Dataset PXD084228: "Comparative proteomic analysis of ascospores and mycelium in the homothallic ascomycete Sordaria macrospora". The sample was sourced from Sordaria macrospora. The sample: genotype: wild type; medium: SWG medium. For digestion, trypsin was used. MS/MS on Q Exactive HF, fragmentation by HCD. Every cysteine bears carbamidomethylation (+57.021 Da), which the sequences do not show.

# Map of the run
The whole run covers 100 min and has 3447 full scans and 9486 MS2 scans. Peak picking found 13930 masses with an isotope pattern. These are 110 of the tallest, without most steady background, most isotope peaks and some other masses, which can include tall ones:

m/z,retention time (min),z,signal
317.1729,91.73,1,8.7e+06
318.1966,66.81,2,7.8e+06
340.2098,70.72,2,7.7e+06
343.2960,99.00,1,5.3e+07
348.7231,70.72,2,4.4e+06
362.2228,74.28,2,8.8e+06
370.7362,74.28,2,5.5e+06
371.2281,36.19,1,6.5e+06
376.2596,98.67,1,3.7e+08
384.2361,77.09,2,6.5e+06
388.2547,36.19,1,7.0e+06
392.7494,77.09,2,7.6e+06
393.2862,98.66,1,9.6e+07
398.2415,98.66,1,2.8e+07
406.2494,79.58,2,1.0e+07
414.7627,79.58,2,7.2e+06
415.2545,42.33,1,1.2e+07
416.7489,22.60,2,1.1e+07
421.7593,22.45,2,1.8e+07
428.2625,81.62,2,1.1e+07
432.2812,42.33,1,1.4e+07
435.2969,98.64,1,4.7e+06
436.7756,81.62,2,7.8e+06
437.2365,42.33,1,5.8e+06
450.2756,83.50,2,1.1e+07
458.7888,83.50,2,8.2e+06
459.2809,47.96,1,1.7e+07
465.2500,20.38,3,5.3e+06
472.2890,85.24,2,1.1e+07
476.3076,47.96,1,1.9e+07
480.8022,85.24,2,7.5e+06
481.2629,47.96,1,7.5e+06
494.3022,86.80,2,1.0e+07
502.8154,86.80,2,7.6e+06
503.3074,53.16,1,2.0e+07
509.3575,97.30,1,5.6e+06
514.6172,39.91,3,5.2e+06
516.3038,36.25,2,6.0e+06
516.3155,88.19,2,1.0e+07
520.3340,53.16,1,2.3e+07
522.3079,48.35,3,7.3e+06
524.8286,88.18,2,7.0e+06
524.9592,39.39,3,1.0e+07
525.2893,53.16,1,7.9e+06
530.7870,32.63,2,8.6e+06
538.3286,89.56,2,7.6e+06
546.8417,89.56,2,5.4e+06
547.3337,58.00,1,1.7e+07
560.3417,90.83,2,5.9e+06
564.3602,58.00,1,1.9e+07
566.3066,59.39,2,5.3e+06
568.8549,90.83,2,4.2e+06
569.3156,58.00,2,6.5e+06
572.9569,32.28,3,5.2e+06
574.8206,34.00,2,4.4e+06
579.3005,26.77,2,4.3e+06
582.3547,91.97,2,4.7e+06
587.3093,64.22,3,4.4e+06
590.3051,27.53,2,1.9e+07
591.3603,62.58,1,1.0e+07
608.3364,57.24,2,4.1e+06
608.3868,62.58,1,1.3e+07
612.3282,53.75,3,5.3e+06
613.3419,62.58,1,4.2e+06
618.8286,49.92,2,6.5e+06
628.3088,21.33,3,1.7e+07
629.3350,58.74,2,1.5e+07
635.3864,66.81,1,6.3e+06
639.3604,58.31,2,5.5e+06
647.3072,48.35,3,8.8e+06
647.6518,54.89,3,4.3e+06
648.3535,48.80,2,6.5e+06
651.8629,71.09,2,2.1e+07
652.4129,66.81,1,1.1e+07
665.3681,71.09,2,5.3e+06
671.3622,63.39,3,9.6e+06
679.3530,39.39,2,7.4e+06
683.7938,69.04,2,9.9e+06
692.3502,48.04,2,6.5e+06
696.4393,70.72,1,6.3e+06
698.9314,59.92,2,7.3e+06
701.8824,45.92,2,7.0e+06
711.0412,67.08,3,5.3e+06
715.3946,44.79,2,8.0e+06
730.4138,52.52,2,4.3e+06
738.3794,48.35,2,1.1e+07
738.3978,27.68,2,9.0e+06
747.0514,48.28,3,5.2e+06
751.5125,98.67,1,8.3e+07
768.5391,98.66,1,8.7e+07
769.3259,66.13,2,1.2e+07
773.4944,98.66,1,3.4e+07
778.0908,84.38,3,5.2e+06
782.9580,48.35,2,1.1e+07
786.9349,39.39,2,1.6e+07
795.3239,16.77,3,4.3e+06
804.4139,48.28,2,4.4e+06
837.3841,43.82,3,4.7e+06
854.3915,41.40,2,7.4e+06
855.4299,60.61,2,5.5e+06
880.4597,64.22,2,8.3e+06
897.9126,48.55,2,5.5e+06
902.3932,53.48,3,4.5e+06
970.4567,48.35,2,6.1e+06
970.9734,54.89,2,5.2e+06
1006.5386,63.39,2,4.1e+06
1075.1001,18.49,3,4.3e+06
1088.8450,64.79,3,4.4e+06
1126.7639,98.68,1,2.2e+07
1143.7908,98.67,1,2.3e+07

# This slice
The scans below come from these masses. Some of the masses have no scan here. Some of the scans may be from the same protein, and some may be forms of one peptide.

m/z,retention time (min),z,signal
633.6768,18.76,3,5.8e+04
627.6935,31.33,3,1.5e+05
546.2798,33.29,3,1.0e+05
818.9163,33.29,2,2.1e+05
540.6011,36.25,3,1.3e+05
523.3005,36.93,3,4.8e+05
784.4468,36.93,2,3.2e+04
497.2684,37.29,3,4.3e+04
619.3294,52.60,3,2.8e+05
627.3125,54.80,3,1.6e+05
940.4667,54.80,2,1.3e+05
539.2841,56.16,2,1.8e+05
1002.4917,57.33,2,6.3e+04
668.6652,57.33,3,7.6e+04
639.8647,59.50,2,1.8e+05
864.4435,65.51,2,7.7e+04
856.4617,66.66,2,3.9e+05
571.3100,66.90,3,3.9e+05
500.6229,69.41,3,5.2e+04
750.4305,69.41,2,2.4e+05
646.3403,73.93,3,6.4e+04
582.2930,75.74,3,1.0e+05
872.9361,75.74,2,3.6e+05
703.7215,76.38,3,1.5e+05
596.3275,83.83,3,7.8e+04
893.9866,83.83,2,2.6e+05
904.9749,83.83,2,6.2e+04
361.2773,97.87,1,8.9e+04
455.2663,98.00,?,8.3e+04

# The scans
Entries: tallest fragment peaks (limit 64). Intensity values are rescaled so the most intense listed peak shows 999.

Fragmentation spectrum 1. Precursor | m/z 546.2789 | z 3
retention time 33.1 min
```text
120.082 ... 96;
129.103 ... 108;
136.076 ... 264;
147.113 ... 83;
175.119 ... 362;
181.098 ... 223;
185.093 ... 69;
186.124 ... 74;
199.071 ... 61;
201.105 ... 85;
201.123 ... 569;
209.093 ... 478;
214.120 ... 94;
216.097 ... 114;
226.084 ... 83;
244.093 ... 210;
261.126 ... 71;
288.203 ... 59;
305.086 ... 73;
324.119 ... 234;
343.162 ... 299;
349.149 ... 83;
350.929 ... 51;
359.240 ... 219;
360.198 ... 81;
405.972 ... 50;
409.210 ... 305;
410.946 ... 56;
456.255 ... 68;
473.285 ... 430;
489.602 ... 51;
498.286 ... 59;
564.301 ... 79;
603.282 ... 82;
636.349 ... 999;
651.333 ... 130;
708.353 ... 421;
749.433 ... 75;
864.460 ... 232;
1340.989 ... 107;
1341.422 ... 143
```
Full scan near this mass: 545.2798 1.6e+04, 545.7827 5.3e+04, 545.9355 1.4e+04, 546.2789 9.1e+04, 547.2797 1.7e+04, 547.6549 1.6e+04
Peptide candidates: {"NEVIM[Oxidation]VNIGSTSTGAK": "fairly high"}
From: Eukaryotic translation initiation factor 2 subunit gamma (SMACR_00630, A0A8S8ZV65)
Assignments:
y1-H2O 129.103
y1 147.113
y2-NH3 201.123
a2 216.097
b2-H2O 226.084
b2 244.093
b3 343.162
int. VIM[Oxidation] 360.198
y6 564.301
b5 603.282
y7 651.333
y8 708.353

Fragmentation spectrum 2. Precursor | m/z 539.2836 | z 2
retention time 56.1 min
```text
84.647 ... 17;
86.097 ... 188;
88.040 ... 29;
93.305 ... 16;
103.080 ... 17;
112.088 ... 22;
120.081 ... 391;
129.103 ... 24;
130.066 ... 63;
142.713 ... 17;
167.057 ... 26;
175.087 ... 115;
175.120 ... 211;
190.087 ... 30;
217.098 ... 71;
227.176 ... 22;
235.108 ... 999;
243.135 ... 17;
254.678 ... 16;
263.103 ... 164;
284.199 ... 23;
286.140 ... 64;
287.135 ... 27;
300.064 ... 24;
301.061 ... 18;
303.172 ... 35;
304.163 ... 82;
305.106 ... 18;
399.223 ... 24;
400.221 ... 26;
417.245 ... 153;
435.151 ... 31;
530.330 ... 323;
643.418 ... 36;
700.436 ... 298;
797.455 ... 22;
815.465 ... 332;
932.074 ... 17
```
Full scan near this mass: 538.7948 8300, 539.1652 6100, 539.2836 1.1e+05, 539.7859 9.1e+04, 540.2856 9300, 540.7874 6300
Peptide candidates: {"DFDGLLIER": "high"}
From: Histidine--tRNA ligase, mitochondrial (SMACR_05873, A0A8S8ZJA7)
Assignments:
imm. L/I 86.097
a1 88.040
imm. R-NH3 112.088
imm. F 120.081
y1 175.120
int. LL 227.176
a2 235.108
int. IE 243.135
b2 263.103
int. GLL 284.199
int. DGL 286.140
y2-NH3 287.135
y2 304.163
int. DGLL 399.223
y3-NH3 400.221
y3 417.245
b4 435.151
y4 530.330
y5 643.418
y6 700.436
y7-H2O 797.455
y7 815.465

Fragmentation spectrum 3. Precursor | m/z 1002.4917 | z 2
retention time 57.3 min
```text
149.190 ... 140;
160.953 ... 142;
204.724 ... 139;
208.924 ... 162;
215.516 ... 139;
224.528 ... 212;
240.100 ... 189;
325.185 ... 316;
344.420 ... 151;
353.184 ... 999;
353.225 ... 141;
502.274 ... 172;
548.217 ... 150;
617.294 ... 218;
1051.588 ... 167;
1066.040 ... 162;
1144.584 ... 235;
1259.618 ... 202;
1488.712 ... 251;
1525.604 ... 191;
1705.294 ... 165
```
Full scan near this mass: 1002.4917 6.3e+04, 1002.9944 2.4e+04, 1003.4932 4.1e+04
Peptide candidates: {"[Gln->pyro-Glu]-QQLYTQDSEIIAEAHFK": "fairly high"}
From: Tetratricopeptide SHNi-TPR domain-containing protein (SMACR_07816, A0A8S8ZRA2)
Assignments:
b2 240.100
a3 325.185
b3 353.184
y4 502.274
b5 617.294
y10 1144.584
y11 1259.618
y13 1488.712

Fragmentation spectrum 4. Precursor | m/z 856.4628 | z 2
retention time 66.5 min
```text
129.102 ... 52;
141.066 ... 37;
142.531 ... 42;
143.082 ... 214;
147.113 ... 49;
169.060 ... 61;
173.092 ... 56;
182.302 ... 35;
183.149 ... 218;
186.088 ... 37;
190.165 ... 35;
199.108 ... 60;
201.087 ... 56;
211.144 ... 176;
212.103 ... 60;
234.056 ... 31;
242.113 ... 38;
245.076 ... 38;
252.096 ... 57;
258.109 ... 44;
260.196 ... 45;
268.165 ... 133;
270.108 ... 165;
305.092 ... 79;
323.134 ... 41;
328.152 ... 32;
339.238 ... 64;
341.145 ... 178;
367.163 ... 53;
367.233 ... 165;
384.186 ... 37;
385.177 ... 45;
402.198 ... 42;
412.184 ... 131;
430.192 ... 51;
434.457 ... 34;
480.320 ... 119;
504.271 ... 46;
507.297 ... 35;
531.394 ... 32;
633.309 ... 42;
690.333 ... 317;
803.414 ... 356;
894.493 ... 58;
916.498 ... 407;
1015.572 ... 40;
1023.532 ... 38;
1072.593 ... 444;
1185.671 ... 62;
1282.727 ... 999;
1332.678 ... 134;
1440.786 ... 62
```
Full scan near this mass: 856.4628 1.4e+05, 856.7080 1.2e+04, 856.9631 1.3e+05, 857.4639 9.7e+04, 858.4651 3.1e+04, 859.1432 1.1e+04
Peptide candidates: {"AAEGTPLGVILGEDELK": "high"}
From: Histidine--tRNA ligase, mitochondrial (SMACR_05873, A0A8S8ZJA7)
Assignments:
y1-H2O 129.102
b2 143.082
y1 147.113
int. AE-CO 173.092
int. PL-CO 183.149
int. TP 199.108
int. AE 201.087
int. PL 211.144
int. ED 245.076
int. AEG 258.109
y2 260.196
int. PLG 268.165
int. PLGV 367.233
a5 402.198
b5-H2O 412.184
b5 430.192
int. PLGVI 480.320
y4 504.271
y5 633.309
y6 690.333
y7 803.414
y8 916.498
y9 1015.572
y10 1072.593
y11 1185.671
y12 1282.727
y14 1440.786

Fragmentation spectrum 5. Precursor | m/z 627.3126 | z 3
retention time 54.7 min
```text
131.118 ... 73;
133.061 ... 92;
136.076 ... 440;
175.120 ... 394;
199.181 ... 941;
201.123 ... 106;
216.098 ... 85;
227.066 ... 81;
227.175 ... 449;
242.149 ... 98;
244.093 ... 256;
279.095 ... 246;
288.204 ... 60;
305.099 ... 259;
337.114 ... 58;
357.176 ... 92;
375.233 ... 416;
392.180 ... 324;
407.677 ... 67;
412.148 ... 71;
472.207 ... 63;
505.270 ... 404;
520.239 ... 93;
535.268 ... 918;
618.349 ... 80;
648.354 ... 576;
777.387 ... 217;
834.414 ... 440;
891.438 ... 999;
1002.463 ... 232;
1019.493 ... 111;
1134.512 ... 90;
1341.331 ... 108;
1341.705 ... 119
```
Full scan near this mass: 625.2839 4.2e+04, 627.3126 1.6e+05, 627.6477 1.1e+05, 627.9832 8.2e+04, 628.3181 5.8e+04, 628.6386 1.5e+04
Peptide candidates: {"LIYDLQDQGGELCSLR": "high"}
From: Histidine--tRNA ligase, mitochondrial (SMACR_05873, A0A8S8ZJA7)
Assignments:
imm. Y 136.076
y1 175.120
a2 199.181
int. SL 201.123
int. QD-CO 216.098
b2 227.175
int. LQ 242.149
int. QD 244.093
int. YD 279.095
y2 288.204
int. DLQ 357.176
y3 375.233
int. IYD 392.180
int. DLQD 472.207
b4 505.270
int. YDLQ 520.239
y4 535.268
b5 618.349
y5 648.354
y6 777.387
y7 834.414
y8 891.438
y9-NH3 1002.463
y9 1019.493
y10 1134.512

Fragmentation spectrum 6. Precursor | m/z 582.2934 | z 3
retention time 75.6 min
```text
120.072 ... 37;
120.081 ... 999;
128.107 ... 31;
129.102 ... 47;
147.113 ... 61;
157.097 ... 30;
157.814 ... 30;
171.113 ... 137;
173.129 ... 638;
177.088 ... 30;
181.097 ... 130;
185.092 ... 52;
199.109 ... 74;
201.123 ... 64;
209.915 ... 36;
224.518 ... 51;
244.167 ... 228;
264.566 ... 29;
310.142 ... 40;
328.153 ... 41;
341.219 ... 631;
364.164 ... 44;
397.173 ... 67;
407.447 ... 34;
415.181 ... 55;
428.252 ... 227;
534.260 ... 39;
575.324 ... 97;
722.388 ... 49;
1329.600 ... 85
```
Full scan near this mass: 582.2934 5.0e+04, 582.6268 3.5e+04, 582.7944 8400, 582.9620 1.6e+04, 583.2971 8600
Peptide candidates: {"TVPTESFFNFFSPPK": "high"}
From: Nucleosome assembly protein (SMACR_04506, A0A8S9A309)
Assignments:
imm. F 120.081
y1-H2O 129.102
y1 147.113
int. SP-CO 157.097
y3²⁺ 171.113
a2 173.129
int. PT-H2O 181.097
int. SP 185.092
int. PT 199.109
b2 201.123
y2 244.167
int. PTE-H2O 310.142
int. PTE 328.153
y3 341.219
int. PTES 415.181
y4 428.252
y5 575.324
y6 722.388

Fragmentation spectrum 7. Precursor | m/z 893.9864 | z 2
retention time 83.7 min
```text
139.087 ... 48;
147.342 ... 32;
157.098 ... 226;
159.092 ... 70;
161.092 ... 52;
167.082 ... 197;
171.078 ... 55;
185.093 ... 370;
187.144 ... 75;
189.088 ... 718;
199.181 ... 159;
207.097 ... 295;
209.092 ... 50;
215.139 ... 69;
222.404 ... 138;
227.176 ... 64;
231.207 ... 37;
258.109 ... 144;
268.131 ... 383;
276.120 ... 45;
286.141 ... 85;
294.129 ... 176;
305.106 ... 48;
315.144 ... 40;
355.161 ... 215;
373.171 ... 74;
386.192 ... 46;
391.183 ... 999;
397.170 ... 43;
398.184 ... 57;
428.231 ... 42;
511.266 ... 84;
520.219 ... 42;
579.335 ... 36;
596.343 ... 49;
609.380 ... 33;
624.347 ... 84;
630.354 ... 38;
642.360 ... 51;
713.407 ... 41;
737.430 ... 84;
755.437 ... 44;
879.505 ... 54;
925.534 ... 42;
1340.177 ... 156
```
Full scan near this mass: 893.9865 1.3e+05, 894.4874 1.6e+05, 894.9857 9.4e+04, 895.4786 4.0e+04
Peptide candidates: {"LIGWATIAAGVTLEPSTS": "fairly high"}
From: Eukaryotic translation initiation factor 2 subunit gamma (SMACR_00630, A0A8S8ZV65)
Assignments:
int. GV 157.098
imm. W 159.092
int. PS-H2O 167.082
int. PS 185.093
int. TI-CO 187.144
y2-H2O 189.088
a2 199.181
y2 207.097
int. TI 215.139
b2 227.176
int. PST-H2O 268.131
y3-H2O 276.120
int. PST 286.141
y3 294.129
int. GWA 315.144
y4-H2O 373.171
y4 391.183
int. IGWA 428.231
y5 520.219
b6-H2O 624.347
b6 642.360
b7-H2O 737.430
b7 755.437
b9-H2O 879.505

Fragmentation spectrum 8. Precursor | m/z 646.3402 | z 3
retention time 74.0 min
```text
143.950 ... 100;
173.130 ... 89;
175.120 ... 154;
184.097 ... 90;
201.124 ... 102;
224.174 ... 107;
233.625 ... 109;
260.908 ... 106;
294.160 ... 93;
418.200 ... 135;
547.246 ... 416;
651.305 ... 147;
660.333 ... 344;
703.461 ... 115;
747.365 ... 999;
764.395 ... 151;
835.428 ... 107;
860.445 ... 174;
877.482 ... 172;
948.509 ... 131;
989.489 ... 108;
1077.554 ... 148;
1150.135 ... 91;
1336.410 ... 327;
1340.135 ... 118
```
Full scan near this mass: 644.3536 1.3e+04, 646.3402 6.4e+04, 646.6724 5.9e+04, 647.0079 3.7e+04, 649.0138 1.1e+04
Peptide candidates: {"LGDLHDLLAEISLENER": "high"}
From: Tetratricopeptide SHNi-TPR domain-containing protein (SMACR_07816, A0A8S8ZRA2)
Assignments:
int. IS-CO 173.130
y1 175.120
int. IS 201.124
y3 418.200
y4 547.246
b6 651.305
y5 660.333
y6 747.365
b7 764.395
y7 860.445
b8 877.482
b9 948.509
y8 989.489
b10 1077.554

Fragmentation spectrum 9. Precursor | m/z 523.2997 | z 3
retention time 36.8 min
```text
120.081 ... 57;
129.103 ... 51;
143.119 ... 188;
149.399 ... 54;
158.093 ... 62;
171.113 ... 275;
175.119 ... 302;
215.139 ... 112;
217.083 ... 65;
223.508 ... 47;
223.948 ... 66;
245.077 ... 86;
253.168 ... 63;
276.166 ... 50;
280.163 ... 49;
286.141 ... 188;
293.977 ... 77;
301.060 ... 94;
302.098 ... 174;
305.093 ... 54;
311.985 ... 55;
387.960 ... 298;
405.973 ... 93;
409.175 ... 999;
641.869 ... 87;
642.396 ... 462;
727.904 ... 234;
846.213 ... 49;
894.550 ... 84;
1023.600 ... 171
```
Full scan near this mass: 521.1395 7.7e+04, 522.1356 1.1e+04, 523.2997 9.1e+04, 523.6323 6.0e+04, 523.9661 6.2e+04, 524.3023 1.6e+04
Peptide candidates: {"LGDEIEIRPGIVTR": "fairly high"}
From: Eukaryotic translation initiation factor 2 subunit gamma (SMACR_00630, A0A8S8ZV65)
Assignments:
a2 143.119
y1-NH3 158.093
b2 171.113
y1 175.119
int. DE-CO 217.083
int. DE 245.077
y2 276.166
b3 286.141
int. GDE 302.098
y6 642.396
y13²⁺ 727.904
y8-NH3 894.550
y9-NH3 1023.600

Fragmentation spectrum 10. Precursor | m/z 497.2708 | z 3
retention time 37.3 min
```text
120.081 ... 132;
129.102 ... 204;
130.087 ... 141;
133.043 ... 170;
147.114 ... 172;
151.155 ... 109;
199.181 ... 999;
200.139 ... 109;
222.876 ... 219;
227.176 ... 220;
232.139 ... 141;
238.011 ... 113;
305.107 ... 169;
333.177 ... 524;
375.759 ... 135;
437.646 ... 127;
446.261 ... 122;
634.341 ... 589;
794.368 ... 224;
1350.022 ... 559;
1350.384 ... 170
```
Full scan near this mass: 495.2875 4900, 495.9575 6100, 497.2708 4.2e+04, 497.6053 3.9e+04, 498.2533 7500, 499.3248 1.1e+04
Peptide candidates: {"LILTSPACTSIGEK": "fairly high"}
From: Eukaryotic translation initiation factor 2 subunit gamma (SMACR_00630, A0A8S8ZV65)
Assignments:
y1-H2O 129.102
y1-NH3 130.087
imm. C(cam) 133.043
y1 147.114
a2 199.181
b2 227.176
y3 333.177
y4 446.261
y6 634.341
y7 794.368

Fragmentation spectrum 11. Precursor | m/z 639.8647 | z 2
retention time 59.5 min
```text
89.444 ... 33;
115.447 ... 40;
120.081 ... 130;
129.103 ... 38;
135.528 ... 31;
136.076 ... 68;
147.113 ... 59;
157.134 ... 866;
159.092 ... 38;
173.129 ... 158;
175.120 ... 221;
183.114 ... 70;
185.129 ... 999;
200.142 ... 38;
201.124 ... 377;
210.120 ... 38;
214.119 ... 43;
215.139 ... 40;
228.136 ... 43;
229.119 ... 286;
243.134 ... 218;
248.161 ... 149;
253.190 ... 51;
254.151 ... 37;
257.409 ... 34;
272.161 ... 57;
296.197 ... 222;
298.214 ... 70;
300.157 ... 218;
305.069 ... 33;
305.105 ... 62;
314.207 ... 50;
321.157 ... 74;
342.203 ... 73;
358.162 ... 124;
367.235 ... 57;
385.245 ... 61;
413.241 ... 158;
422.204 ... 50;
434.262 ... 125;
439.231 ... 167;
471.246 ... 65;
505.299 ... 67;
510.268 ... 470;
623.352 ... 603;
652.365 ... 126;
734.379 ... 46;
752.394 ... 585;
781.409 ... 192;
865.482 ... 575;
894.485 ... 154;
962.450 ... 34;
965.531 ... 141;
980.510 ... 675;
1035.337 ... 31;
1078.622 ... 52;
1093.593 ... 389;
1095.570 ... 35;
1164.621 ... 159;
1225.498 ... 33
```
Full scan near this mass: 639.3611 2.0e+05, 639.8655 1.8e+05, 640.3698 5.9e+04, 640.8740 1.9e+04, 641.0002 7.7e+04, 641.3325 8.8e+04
Peptide candidates: {"LSLALEFASVTK": "fairly high"}
From: Tetratricopeptide SHNi-TPR domain-containing protein (SMACR_07816, A0A8S8ZRA2)
Assignments:
imm. F 120.081
y1-H2O 129.103
y1 147.113
a2 173.129
b2-H2O 183.114
b2 201.124
y2 248.161
int. SLA-H2O 254.151
int. SLA 272.161
b3-H2O 296.197
b3 314.207
b4-H2O 367.235
b4 385.245
y4 434.262
y8-NH3²⁺ 439.231
y5 505.299
y6 652.365
y7 781.409
y8 894.485
y9 965.531
y10 1078.622
Likely also present: LALDLEIATYR [z=2] - y1 175.120, b2 185.129, b3 298.214, b4 413.241, y4 510.268, y5 623.352, y6 752.394, y7 865.482, y8 980.510, y9 1093.593, y10 1164.621

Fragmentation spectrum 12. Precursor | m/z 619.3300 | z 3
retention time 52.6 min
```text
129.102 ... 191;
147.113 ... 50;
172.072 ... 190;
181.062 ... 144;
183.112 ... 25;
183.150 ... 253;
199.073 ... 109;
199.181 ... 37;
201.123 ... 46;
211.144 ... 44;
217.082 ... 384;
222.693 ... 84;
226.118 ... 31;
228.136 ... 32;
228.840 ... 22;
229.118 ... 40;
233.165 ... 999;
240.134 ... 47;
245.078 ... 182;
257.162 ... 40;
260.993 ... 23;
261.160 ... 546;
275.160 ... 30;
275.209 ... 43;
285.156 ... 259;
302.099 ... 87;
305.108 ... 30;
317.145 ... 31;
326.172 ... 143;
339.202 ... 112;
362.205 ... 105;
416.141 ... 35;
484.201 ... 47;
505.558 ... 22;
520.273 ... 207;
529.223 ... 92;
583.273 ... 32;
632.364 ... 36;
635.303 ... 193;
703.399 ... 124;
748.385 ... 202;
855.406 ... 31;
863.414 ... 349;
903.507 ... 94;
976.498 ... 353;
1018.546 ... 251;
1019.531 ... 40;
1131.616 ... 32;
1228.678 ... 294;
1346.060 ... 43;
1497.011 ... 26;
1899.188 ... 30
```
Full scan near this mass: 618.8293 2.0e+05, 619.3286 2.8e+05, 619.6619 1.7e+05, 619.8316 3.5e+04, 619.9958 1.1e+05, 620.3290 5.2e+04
Peptide candidates: {"DEGNLVPIDSLAEEVKK": "high"}
From: Histidine--tRNA ligase, mitochondrial (SMACR_05873, A0A8S8ZJA7)
Assignments:
y1-H2O 129.102
y1 147.113
a2 217.082
b2 245.078
y2 275.209
int. GNL 285.156
b3 302.099
int. PID 326.172
b4 416.141
b5 529.223
y5 632.364
y6 703.399
y8 903.507
y9 1018.546
y10 1131.616
y11 1228.678
Likely also present: FLIDLDGTTNK [z=2] - b2 261.160, y3 362.205, y5 520.273, y6 635.303, y7 748.385, y8 863.414, b9 976.498

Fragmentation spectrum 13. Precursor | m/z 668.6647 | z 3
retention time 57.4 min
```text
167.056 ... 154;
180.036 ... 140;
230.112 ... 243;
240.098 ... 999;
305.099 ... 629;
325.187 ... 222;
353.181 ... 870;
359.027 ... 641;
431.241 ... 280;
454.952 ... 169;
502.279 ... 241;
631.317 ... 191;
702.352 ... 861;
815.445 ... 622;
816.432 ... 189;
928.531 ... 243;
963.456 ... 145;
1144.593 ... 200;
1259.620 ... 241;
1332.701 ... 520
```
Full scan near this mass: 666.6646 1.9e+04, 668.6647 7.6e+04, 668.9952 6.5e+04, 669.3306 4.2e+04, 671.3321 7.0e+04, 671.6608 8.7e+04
The same neutral mass as scan 3, in a different charge state and at about the same time. Recurring here: that scan's b2, b3, y4, y10 and y11.
Peptide candidates: {"[Gln->pyro-Glu]-QQLYTQDSEIIAEAHFK": "high"}
From: Tetratricopeptide SHNi-TPR domain-containing protein (SMACR_07816, A0A8S8ZRA2)
Assignments:
int. TQ 230.112
b2 240.098
a3 325.187
b3 353.181
y3 431.241
y4 502.279
y5 631.317
y6 702.352
y7 815.445
y8 928.531
y10 1144.593
y11 1259.620

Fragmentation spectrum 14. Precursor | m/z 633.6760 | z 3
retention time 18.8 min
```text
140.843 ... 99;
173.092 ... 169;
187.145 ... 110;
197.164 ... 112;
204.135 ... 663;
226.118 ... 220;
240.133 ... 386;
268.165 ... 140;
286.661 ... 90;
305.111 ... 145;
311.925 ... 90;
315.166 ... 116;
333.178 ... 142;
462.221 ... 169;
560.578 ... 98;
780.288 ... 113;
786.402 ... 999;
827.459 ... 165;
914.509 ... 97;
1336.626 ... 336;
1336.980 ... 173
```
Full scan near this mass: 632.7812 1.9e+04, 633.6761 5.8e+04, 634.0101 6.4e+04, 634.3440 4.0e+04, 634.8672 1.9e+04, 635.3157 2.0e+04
Peptide candidates: {"KLATLEAEEKPQVEEGK": "fairly high"}
From: Tetratricopeptide SHNi-TPR domain-containing protein (SMACR_07816, A0A8S8ZRA2)
Assignments:
int. AT 173.092
y2 204.135
int. PQ 226.118
y3-H2O 315.166
y3 333.178
y4 462.221
y7 786.402

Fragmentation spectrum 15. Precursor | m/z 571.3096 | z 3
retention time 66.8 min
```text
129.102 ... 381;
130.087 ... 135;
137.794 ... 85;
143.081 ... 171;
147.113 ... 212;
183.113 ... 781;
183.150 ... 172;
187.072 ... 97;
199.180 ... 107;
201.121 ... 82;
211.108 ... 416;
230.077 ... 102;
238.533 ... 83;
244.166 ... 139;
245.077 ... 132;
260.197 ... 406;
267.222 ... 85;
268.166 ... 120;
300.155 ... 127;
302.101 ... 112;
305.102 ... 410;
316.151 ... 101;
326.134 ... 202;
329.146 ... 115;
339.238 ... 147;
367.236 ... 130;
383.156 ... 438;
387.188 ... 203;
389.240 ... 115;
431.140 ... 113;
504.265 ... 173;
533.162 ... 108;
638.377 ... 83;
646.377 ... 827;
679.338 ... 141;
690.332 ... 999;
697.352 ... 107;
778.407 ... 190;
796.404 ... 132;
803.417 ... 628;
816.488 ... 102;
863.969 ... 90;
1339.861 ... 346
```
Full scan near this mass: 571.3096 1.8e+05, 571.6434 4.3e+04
Same neutral mass as scan 4, at another charge and at about the same time. Recurring here: scan 4's b2, y1, y2, y4, y6 and y7.
Peptide candidates: {"AAEGTPLGVILGEDELK": "high"}
From: Histidine--tRNA ligase, mitochondrial (SMACR_05873, A0A8S8ZJA7)
Assignments:
y1-H2O 129.102
y1-NH3 130.087
b2 143.081
y1 147.113
y2 260.197
int. PLG 268.166
int. LGE 300.155
int. GED 302.101
b4 329.146
int. PLGV 367.236
y3 389.240
int. GEDE 431.140
y4 504.265
b8-H2O 679.338
y6 690.332
b8 697.352
b9-H2O 778.407
y7 803.417

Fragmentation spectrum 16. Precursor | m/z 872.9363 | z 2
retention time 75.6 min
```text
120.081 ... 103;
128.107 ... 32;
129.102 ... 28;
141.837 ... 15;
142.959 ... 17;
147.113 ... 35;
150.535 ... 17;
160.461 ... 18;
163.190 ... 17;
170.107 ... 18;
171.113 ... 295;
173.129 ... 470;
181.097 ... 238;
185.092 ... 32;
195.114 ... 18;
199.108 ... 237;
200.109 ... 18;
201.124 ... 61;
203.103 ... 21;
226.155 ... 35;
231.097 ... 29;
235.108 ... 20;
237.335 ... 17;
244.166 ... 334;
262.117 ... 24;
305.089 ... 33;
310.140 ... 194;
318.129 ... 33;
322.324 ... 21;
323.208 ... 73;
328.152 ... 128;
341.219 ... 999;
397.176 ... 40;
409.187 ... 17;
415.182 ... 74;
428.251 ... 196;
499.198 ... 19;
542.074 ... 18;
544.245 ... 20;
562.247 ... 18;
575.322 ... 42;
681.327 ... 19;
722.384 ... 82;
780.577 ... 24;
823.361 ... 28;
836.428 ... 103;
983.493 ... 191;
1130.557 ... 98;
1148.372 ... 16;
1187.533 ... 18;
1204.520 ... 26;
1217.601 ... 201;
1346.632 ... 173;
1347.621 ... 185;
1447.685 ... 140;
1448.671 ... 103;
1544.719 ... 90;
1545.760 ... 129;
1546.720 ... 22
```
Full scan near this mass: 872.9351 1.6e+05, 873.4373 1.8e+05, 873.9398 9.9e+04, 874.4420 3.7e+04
Same neutral mass as scan 6, at another charge and at about the same time. The peaks in common include scan 6's b2, y1, y2, y3, y4, y5 and y6.
Peptide candidates: {"TVPTESFFNFFSPPK": "high"}
From: Nucleosome assembly protein (SMACR_04506, A0A8S9A309)
Assignments:
imm. F 120.081
y1-H2O 129.102
y1 147.113
int. PT-CO 171.113
a2 173.129
int. PT-H2O 181.097
int. SP 185.092
int. PP 195.114
int. PT 199.108
b2 201.124
int. TE-CO 203.103
y2-H2O 226.155
int. TE 231.097
int. SF 235.108
y2 244.166
int. FN 262.117
int. PTE-H2O 310.140
int. TES 318.129
y3-H2O 323.208
int. PTE 328.152
y3 341.219
int. FFN 409.187
int. PTES 415.182
y4 428.251
int. PTESF 562.247
y5 575.322
y6 722.384
y7 836.428
y8 983.493
y9 1130.557
y10 1217.601
y11 1346.632
y12 1447.685
y13 1544.719

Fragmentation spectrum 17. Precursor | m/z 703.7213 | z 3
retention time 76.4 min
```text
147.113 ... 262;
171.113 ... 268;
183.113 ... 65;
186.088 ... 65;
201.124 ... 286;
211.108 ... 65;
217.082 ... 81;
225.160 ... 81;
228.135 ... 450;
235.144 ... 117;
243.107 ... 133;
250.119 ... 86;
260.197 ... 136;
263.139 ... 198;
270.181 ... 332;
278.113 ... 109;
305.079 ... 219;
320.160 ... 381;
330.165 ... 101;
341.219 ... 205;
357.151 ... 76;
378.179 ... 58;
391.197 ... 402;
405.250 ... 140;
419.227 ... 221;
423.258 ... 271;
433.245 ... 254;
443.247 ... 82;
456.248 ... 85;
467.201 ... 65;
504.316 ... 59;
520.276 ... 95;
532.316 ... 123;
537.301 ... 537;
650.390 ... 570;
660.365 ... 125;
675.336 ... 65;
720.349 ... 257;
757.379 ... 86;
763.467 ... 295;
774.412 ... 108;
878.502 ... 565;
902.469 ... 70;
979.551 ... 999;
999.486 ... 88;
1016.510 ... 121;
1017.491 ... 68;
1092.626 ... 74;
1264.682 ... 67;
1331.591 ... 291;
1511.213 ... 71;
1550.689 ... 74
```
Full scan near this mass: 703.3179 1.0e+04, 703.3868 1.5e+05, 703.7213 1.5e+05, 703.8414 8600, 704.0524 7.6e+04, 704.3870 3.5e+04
Peptide candidates: {"IGVYVQNAGNITDIINYIK isolated at M+1": "fairly high"}
From: Histidine--tRNA ligase, mitochondrial (SMACR_05873, A0A8S8ZJA7)
Assignments:
y1 147.113
b2 171.113
int. NA 186.088
int. TD 217.082
int. VQ 228.135
int. VY-CO 235.144
int. QN 243.107
int. NY-CO 250.119
y2 260.197
int. VY 263.139
b3 270.181
int. NY 278.113
int. GVY 320.160
int. ITD 330.165
int. IIN 341.219
int. NAGN 357.151
int. YVQ 391.197
y3-H2O 405.250
int. GVYV 419.227
y3 423.258
b4 433.245
int. ITDI 443.247
int. DIIN 456.248
a5 504.316
y4-NH3 520.276
b5 532.316
y4 537.301
y5 650.390
b6 660.365
b7-NH3 757.379
y6 763.467
b7 774.412
y7 878.502
b9 902.469
y8 979.551
b10-NH3 999.486
b10 1016.510
y9 1092.626

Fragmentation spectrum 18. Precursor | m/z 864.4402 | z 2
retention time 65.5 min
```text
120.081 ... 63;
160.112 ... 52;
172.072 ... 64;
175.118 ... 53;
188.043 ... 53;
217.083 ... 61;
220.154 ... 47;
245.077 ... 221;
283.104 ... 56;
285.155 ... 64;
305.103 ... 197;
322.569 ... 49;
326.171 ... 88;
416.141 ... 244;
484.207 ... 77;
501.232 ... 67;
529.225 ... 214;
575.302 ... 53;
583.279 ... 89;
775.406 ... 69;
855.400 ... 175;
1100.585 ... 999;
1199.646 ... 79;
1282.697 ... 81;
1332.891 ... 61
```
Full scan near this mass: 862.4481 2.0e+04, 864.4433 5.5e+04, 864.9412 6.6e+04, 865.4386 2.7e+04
Relative to scan 12, this peptide measures about 128.10 Da lighter. The peaks in common include that scan's b2, b4 and b5. Moved by the same mass: that scan's y6 to 575.302 (y5 here), y8 to 775.406 (y7 here), y11 to 1100.585 (y10 here).
Peptide candidates: {"DEGNLVPIDSLAEEVK": "fairly high"}
From: Histidine--tRNA ligase, mitochondrial (SMACR_05873, A0A8S8ZJA7)
Assignments:
int. GN 172.072
a2 217.083
b2 245.077
int. GNL 285.155
int. PID 326.171
b4 416.141
a5 501.232
b5 529.225
y5 575.302
y7 775.406
y10 1100.585
y11 1199.646

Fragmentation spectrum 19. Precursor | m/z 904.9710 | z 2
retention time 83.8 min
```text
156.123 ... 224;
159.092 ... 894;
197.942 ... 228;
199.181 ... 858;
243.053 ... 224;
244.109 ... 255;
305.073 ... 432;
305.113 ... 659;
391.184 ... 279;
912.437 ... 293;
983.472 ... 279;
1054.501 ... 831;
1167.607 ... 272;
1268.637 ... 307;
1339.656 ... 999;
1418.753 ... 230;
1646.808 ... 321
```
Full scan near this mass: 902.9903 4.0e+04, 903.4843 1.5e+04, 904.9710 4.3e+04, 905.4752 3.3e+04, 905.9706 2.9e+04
Peptide candidates: {"LIGWATIAAGVTLEPSTS plus a sodium ion in place of a proton (+21.982 Da), site not determined": "low"}
From: Eukaryotic translation initiation factor 2 subunit gamma (SMACR_00630, A0A8S8ZV65), if the peptide is right
Assignments:
imm. W 159.092
a2 199.181
int. GW 244.109
y4 391.184
y9 912.437
y10 983.472
y11 1054.501
y12 1167.607
y13 1268.637
y14 1339.656
b14 1418.753

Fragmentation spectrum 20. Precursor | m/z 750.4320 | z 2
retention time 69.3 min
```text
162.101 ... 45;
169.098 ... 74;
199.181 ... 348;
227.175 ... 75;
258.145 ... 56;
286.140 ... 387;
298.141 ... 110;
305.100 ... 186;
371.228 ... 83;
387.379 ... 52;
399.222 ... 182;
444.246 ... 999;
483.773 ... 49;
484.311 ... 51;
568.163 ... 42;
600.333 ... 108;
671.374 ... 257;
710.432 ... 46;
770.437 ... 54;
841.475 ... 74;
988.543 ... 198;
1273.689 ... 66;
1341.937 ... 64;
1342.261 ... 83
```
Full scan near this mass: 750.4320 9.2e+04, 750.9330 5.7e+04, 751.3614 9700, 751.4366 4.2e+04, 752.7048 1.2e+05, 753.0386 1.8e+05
Peptide candidates: {"ILDGLFAVAGVPAEK": "high"}
From: Histidine--tRNA ligase, mitochondrial (SMACR_05873, A0A8S8ZJA7)
Assignments:
int. PA 169.098
a2 199.181
b2 227.175
y2-H2O 258.145
int. LDG 286.140
int. PAE 298.141
a4 371.228
b4 399.222
y4 444.246
y6 600.333
y7 671.374
y8 770.437
y9 841.475
y10 988.543
y13 1273.689

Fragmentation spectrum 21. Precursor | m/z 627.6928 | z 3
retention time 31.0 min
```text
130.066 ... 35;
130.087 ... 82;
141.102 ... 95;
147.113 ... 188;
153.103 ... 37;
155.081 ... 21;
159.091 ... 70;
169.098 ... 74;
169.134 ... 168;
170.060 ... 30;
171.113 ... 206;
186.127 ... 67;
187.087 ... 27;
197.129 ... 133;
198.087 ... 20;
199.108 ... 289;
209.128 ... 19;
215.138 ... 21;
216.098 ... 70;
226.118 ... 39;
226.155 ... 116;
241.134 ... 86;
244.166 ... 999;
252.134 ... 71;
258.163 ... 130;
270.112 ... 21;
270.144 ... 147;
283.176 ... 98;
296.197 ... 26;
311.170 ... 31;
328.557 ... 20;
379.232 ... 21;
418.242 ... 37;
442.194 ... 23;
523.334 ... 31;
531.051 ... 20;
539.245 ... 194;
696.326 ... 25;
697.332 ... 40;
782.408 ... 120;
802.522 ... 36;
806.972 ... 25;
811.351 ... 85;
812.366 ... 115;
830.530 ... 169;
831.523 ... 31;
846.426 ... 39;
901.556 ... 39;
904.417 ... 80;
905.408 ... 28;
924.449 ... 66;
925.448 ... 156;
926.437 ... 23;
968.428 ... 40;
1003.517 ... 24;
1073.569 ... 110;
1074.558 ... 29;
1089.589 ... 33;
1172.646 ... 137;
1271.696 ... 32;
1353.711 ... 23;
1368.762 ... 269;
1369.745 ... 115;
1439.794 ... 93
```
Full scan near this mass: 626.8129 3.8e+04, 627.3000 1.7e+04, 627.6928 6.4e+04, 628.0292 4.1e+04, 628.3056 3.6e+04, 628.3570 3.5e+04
Peptide candidates: {"TPAPVVARPPLPPQTDPK": "fairly high"}
From: Eukaryotic translation initiation factor 2 subunit gamma (SMACR_00630, A0A8S8ZV65)
Assignments:
y1-NH3 130.087
y1 147.113
a2 171.113
b2 199.108
y2-H2O 226.155
y2 244.166
b3-H2O 252.134
b3 270.144
int. PVV 296.197
int. PQTD 442.194
int. PVVAR 523.334
int. PPQTD 539.245
y7 782.408
y10 1089.589

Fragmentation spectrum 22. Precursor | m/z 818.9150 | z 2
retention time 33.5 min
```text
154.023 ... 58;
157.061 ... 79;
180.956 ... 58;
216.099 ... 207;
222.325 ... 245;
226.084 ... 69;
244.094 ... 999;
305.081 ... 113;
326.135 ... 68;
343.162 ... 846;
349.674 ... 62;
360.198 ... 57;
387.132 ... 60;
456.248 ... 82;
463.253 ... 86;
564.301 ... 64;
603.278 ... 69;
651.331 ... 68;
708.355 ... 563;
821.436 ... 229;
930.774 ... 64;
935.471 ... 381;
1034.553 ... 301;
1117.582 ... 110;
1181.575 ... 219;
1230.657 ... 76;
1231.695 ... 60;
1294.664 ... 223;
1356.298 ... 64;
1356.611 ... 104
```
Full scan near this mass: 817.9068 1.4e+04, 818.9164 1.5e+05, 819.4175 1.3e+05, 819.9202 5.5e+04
Same neutral mass as scan 1, at another charge and at about the same time. Recurring here: scan 1's b2, b3, b5, y6, y7 and y8.
Peptide candidates: {"NEVIM[Oxidation]VNIGSTSTGAK": "high"}
From: Eukaryotic translation initiation factor 2 subunit gamma (SMACR_00630, A0A8S8ZV65)
Assignments:
a2 216.099
b2-H2O 226.084
b2 244.094
b3-NH3 326.135
b3 343.162
int. VIM[Oxidation] 360.198
b4 456.248
y5 463.253
y6 564.301
b5 603.278
y7 651.331
y8 708.355
y9 821.436
y10 935.471
y11 1034.553
y12-CH4SO 1117.582
y12 1181.575
y13 1294.664

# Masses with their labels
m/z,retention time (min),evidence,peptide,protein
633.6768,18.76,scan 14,KLATLEAEEKPQVEEGK,Tetratricopeptide SHNi-TPR domain-containing protein (A0A8S8ZRA2)
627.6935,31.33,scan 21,TPAPVVARPPLPPQTDPK,Eukaryotic translation initiation factor 2 subunit gamma (A0A8S8ZV65)
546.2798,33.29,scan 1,NEVIM[Oxidation]VNIGSTSTGAK,Eukaryotic translation initiation factor 2 subunit gamma (A0A8S8ZV65)
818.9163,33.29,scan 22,NEVIM[Oxidation]VNIGSTSTGAK,Eukaryotic translation initiation factor 2 subunit gamma (A0A8S8ZV65)
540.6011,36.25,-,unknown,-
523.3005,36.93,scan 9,LGDEIEIRPGIVTR,Eukaryotic translation initiation factor 2 subunit gamma (A0A8S8ZV65)
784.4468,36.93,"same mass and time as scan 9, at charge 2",LGDEIEIRPGIVTR,Eukaryotic translation initiation factor 2 subunit gamma (A0A8S8ZV65)
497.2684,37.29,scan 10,LILTSPACTSIGEK,Eukaryotic translation initiation factor 2 subunit gamma (A0A8S8ZV65)
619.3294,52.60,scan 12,DEGNLVPIDSLAEEVKK,"Histidine--tRNA ligase, mitochondrial (A0A8S8ZJA7)"
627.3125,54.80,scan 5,LIYDLQDQGGELCSLR,"Histidine--tRNA ligase, mitochondrial (A0A8S8ZJA7)"
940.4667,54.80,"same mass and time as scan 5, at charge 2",LIYDLQDQGGELCSLR,"Histidine--tRNA ligase, mitochondrial (A0A8S8ZJA7)"
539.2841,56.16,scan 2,DFDGLLIER,"Histidine--tRNA ligase, mitochondrial (A0A8S8ZJA7)"
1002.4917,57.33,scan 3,[Gln->pyro-Glu]-QQLYTQDSEIIAEAHFK,Tetratricopeptide SHNi-TPR domain-containing protein (A0A8S8ZRA2)
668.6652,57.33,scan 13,[Gln->pyro-Glu]-QQLYTQDSEIIAEAHFK,Tetratricopeptide SHNi-TPR domain-containing protein (A0A8S8ZRA2)
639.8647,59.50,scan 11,LSLALEFASVTK,Tetratricopeptide SHNi-TPR domain-containing protein (A0A8S8ZRA2)
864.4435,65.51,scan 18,DEGNLVPIDSLAEEVK,"Histidine--tRNA ligase, mitochondrial (A0A8S8ZJA7)"
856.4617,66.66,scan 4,AAEGTPLGVILGEDELK,"Histidine--tRNA ligase, mitochondrial (A0A8S8ZJA7)"
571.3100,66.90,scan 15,AAEGTPLGVILGEDELK,"Histidine--tRNA ligase, mitochondrial (A0A8S8ZJA7)"
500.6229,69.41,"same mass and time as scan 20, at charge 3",ILDGLFAVAGVPAEK,"Histidine--tRNA ligase, mitochondrial (A0A8S8ZJA7)"
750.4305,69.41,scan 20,ILDGLFAVAGVPAEK,"Histidine--tRNA ligase, mitochondrial (A0A8S8ZJA7)"
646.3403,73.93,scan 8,LGDLHDLLAEISLENER,Tetratricopeptide SHNi-TPR domain-containing protein (A0A8S8ZRA2)
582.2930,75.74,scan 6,TVPTESFFNFFSPPK,Nucleosome assembly protein (A0A8S9A309)
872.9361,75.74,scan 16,TVPTESFFNFFSPPK,Nucleosome assembly protein (A0A8S9A309)
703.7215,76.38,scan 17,IGVYVQNAGNITDIINYIK isolated at M+1,"Histidine--tRNA ligase, mitochondrial (A0A8S8ZJA7)"
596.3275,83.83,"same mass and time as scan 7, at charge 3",LIGWATIAAGVTLEPSTS,Eukaryotic translation initiation factor 2 subunit gamma (A0A8S8ZV65)
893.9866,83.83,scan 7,LIGWATIAAGVTLEPSTS,Eukaryotic translation initiation factor 2 subunit gamma (A0A8S8ZV65)
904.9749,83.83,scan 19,"LIGWATIAAGVTLEPSTS and a sodium ion in place of a proton (+21.982 Da), position not fixed by the fragments (only a guess)","Eukaryotic translation initiation factor 2 subunit gamma (A0A8S8ZV65), if the peptide is right"
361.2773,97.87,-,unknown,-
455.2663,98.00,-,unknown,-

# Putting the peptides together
- Scans 1, 7, 9, 10, 21 and 22: 5 peptides of Eukaryotic translation initiation factor 2 subunit gamma (SMACR_00630, A0A8S8ZV65). These scans cover residues 46-63, 332-345, 442-457, 468-481 and 494-511 of its 511 residues. Scan 19 may belong here too.
- Scans 2, 4, 5, 12, 15, 17, 18 and 20: 7 peptides of Histidine--tRNA ligase, mitochondrial (SMACR_05873, A0A8S8ZJA7). These scans cover residues 136-151, 238-252, 289-307, 448-456, 486-502 and 519-535 of its 538 residues.
- Scans 3, 8, 11, 13 and 14: 4 peptides of Tetratricopeptide SHNi-TPR domain-containing protein (SMACR_07816, A0A8S8ZRA2). These scans cover residues 216-232, 258-274 and 290-318 of its 472 residues.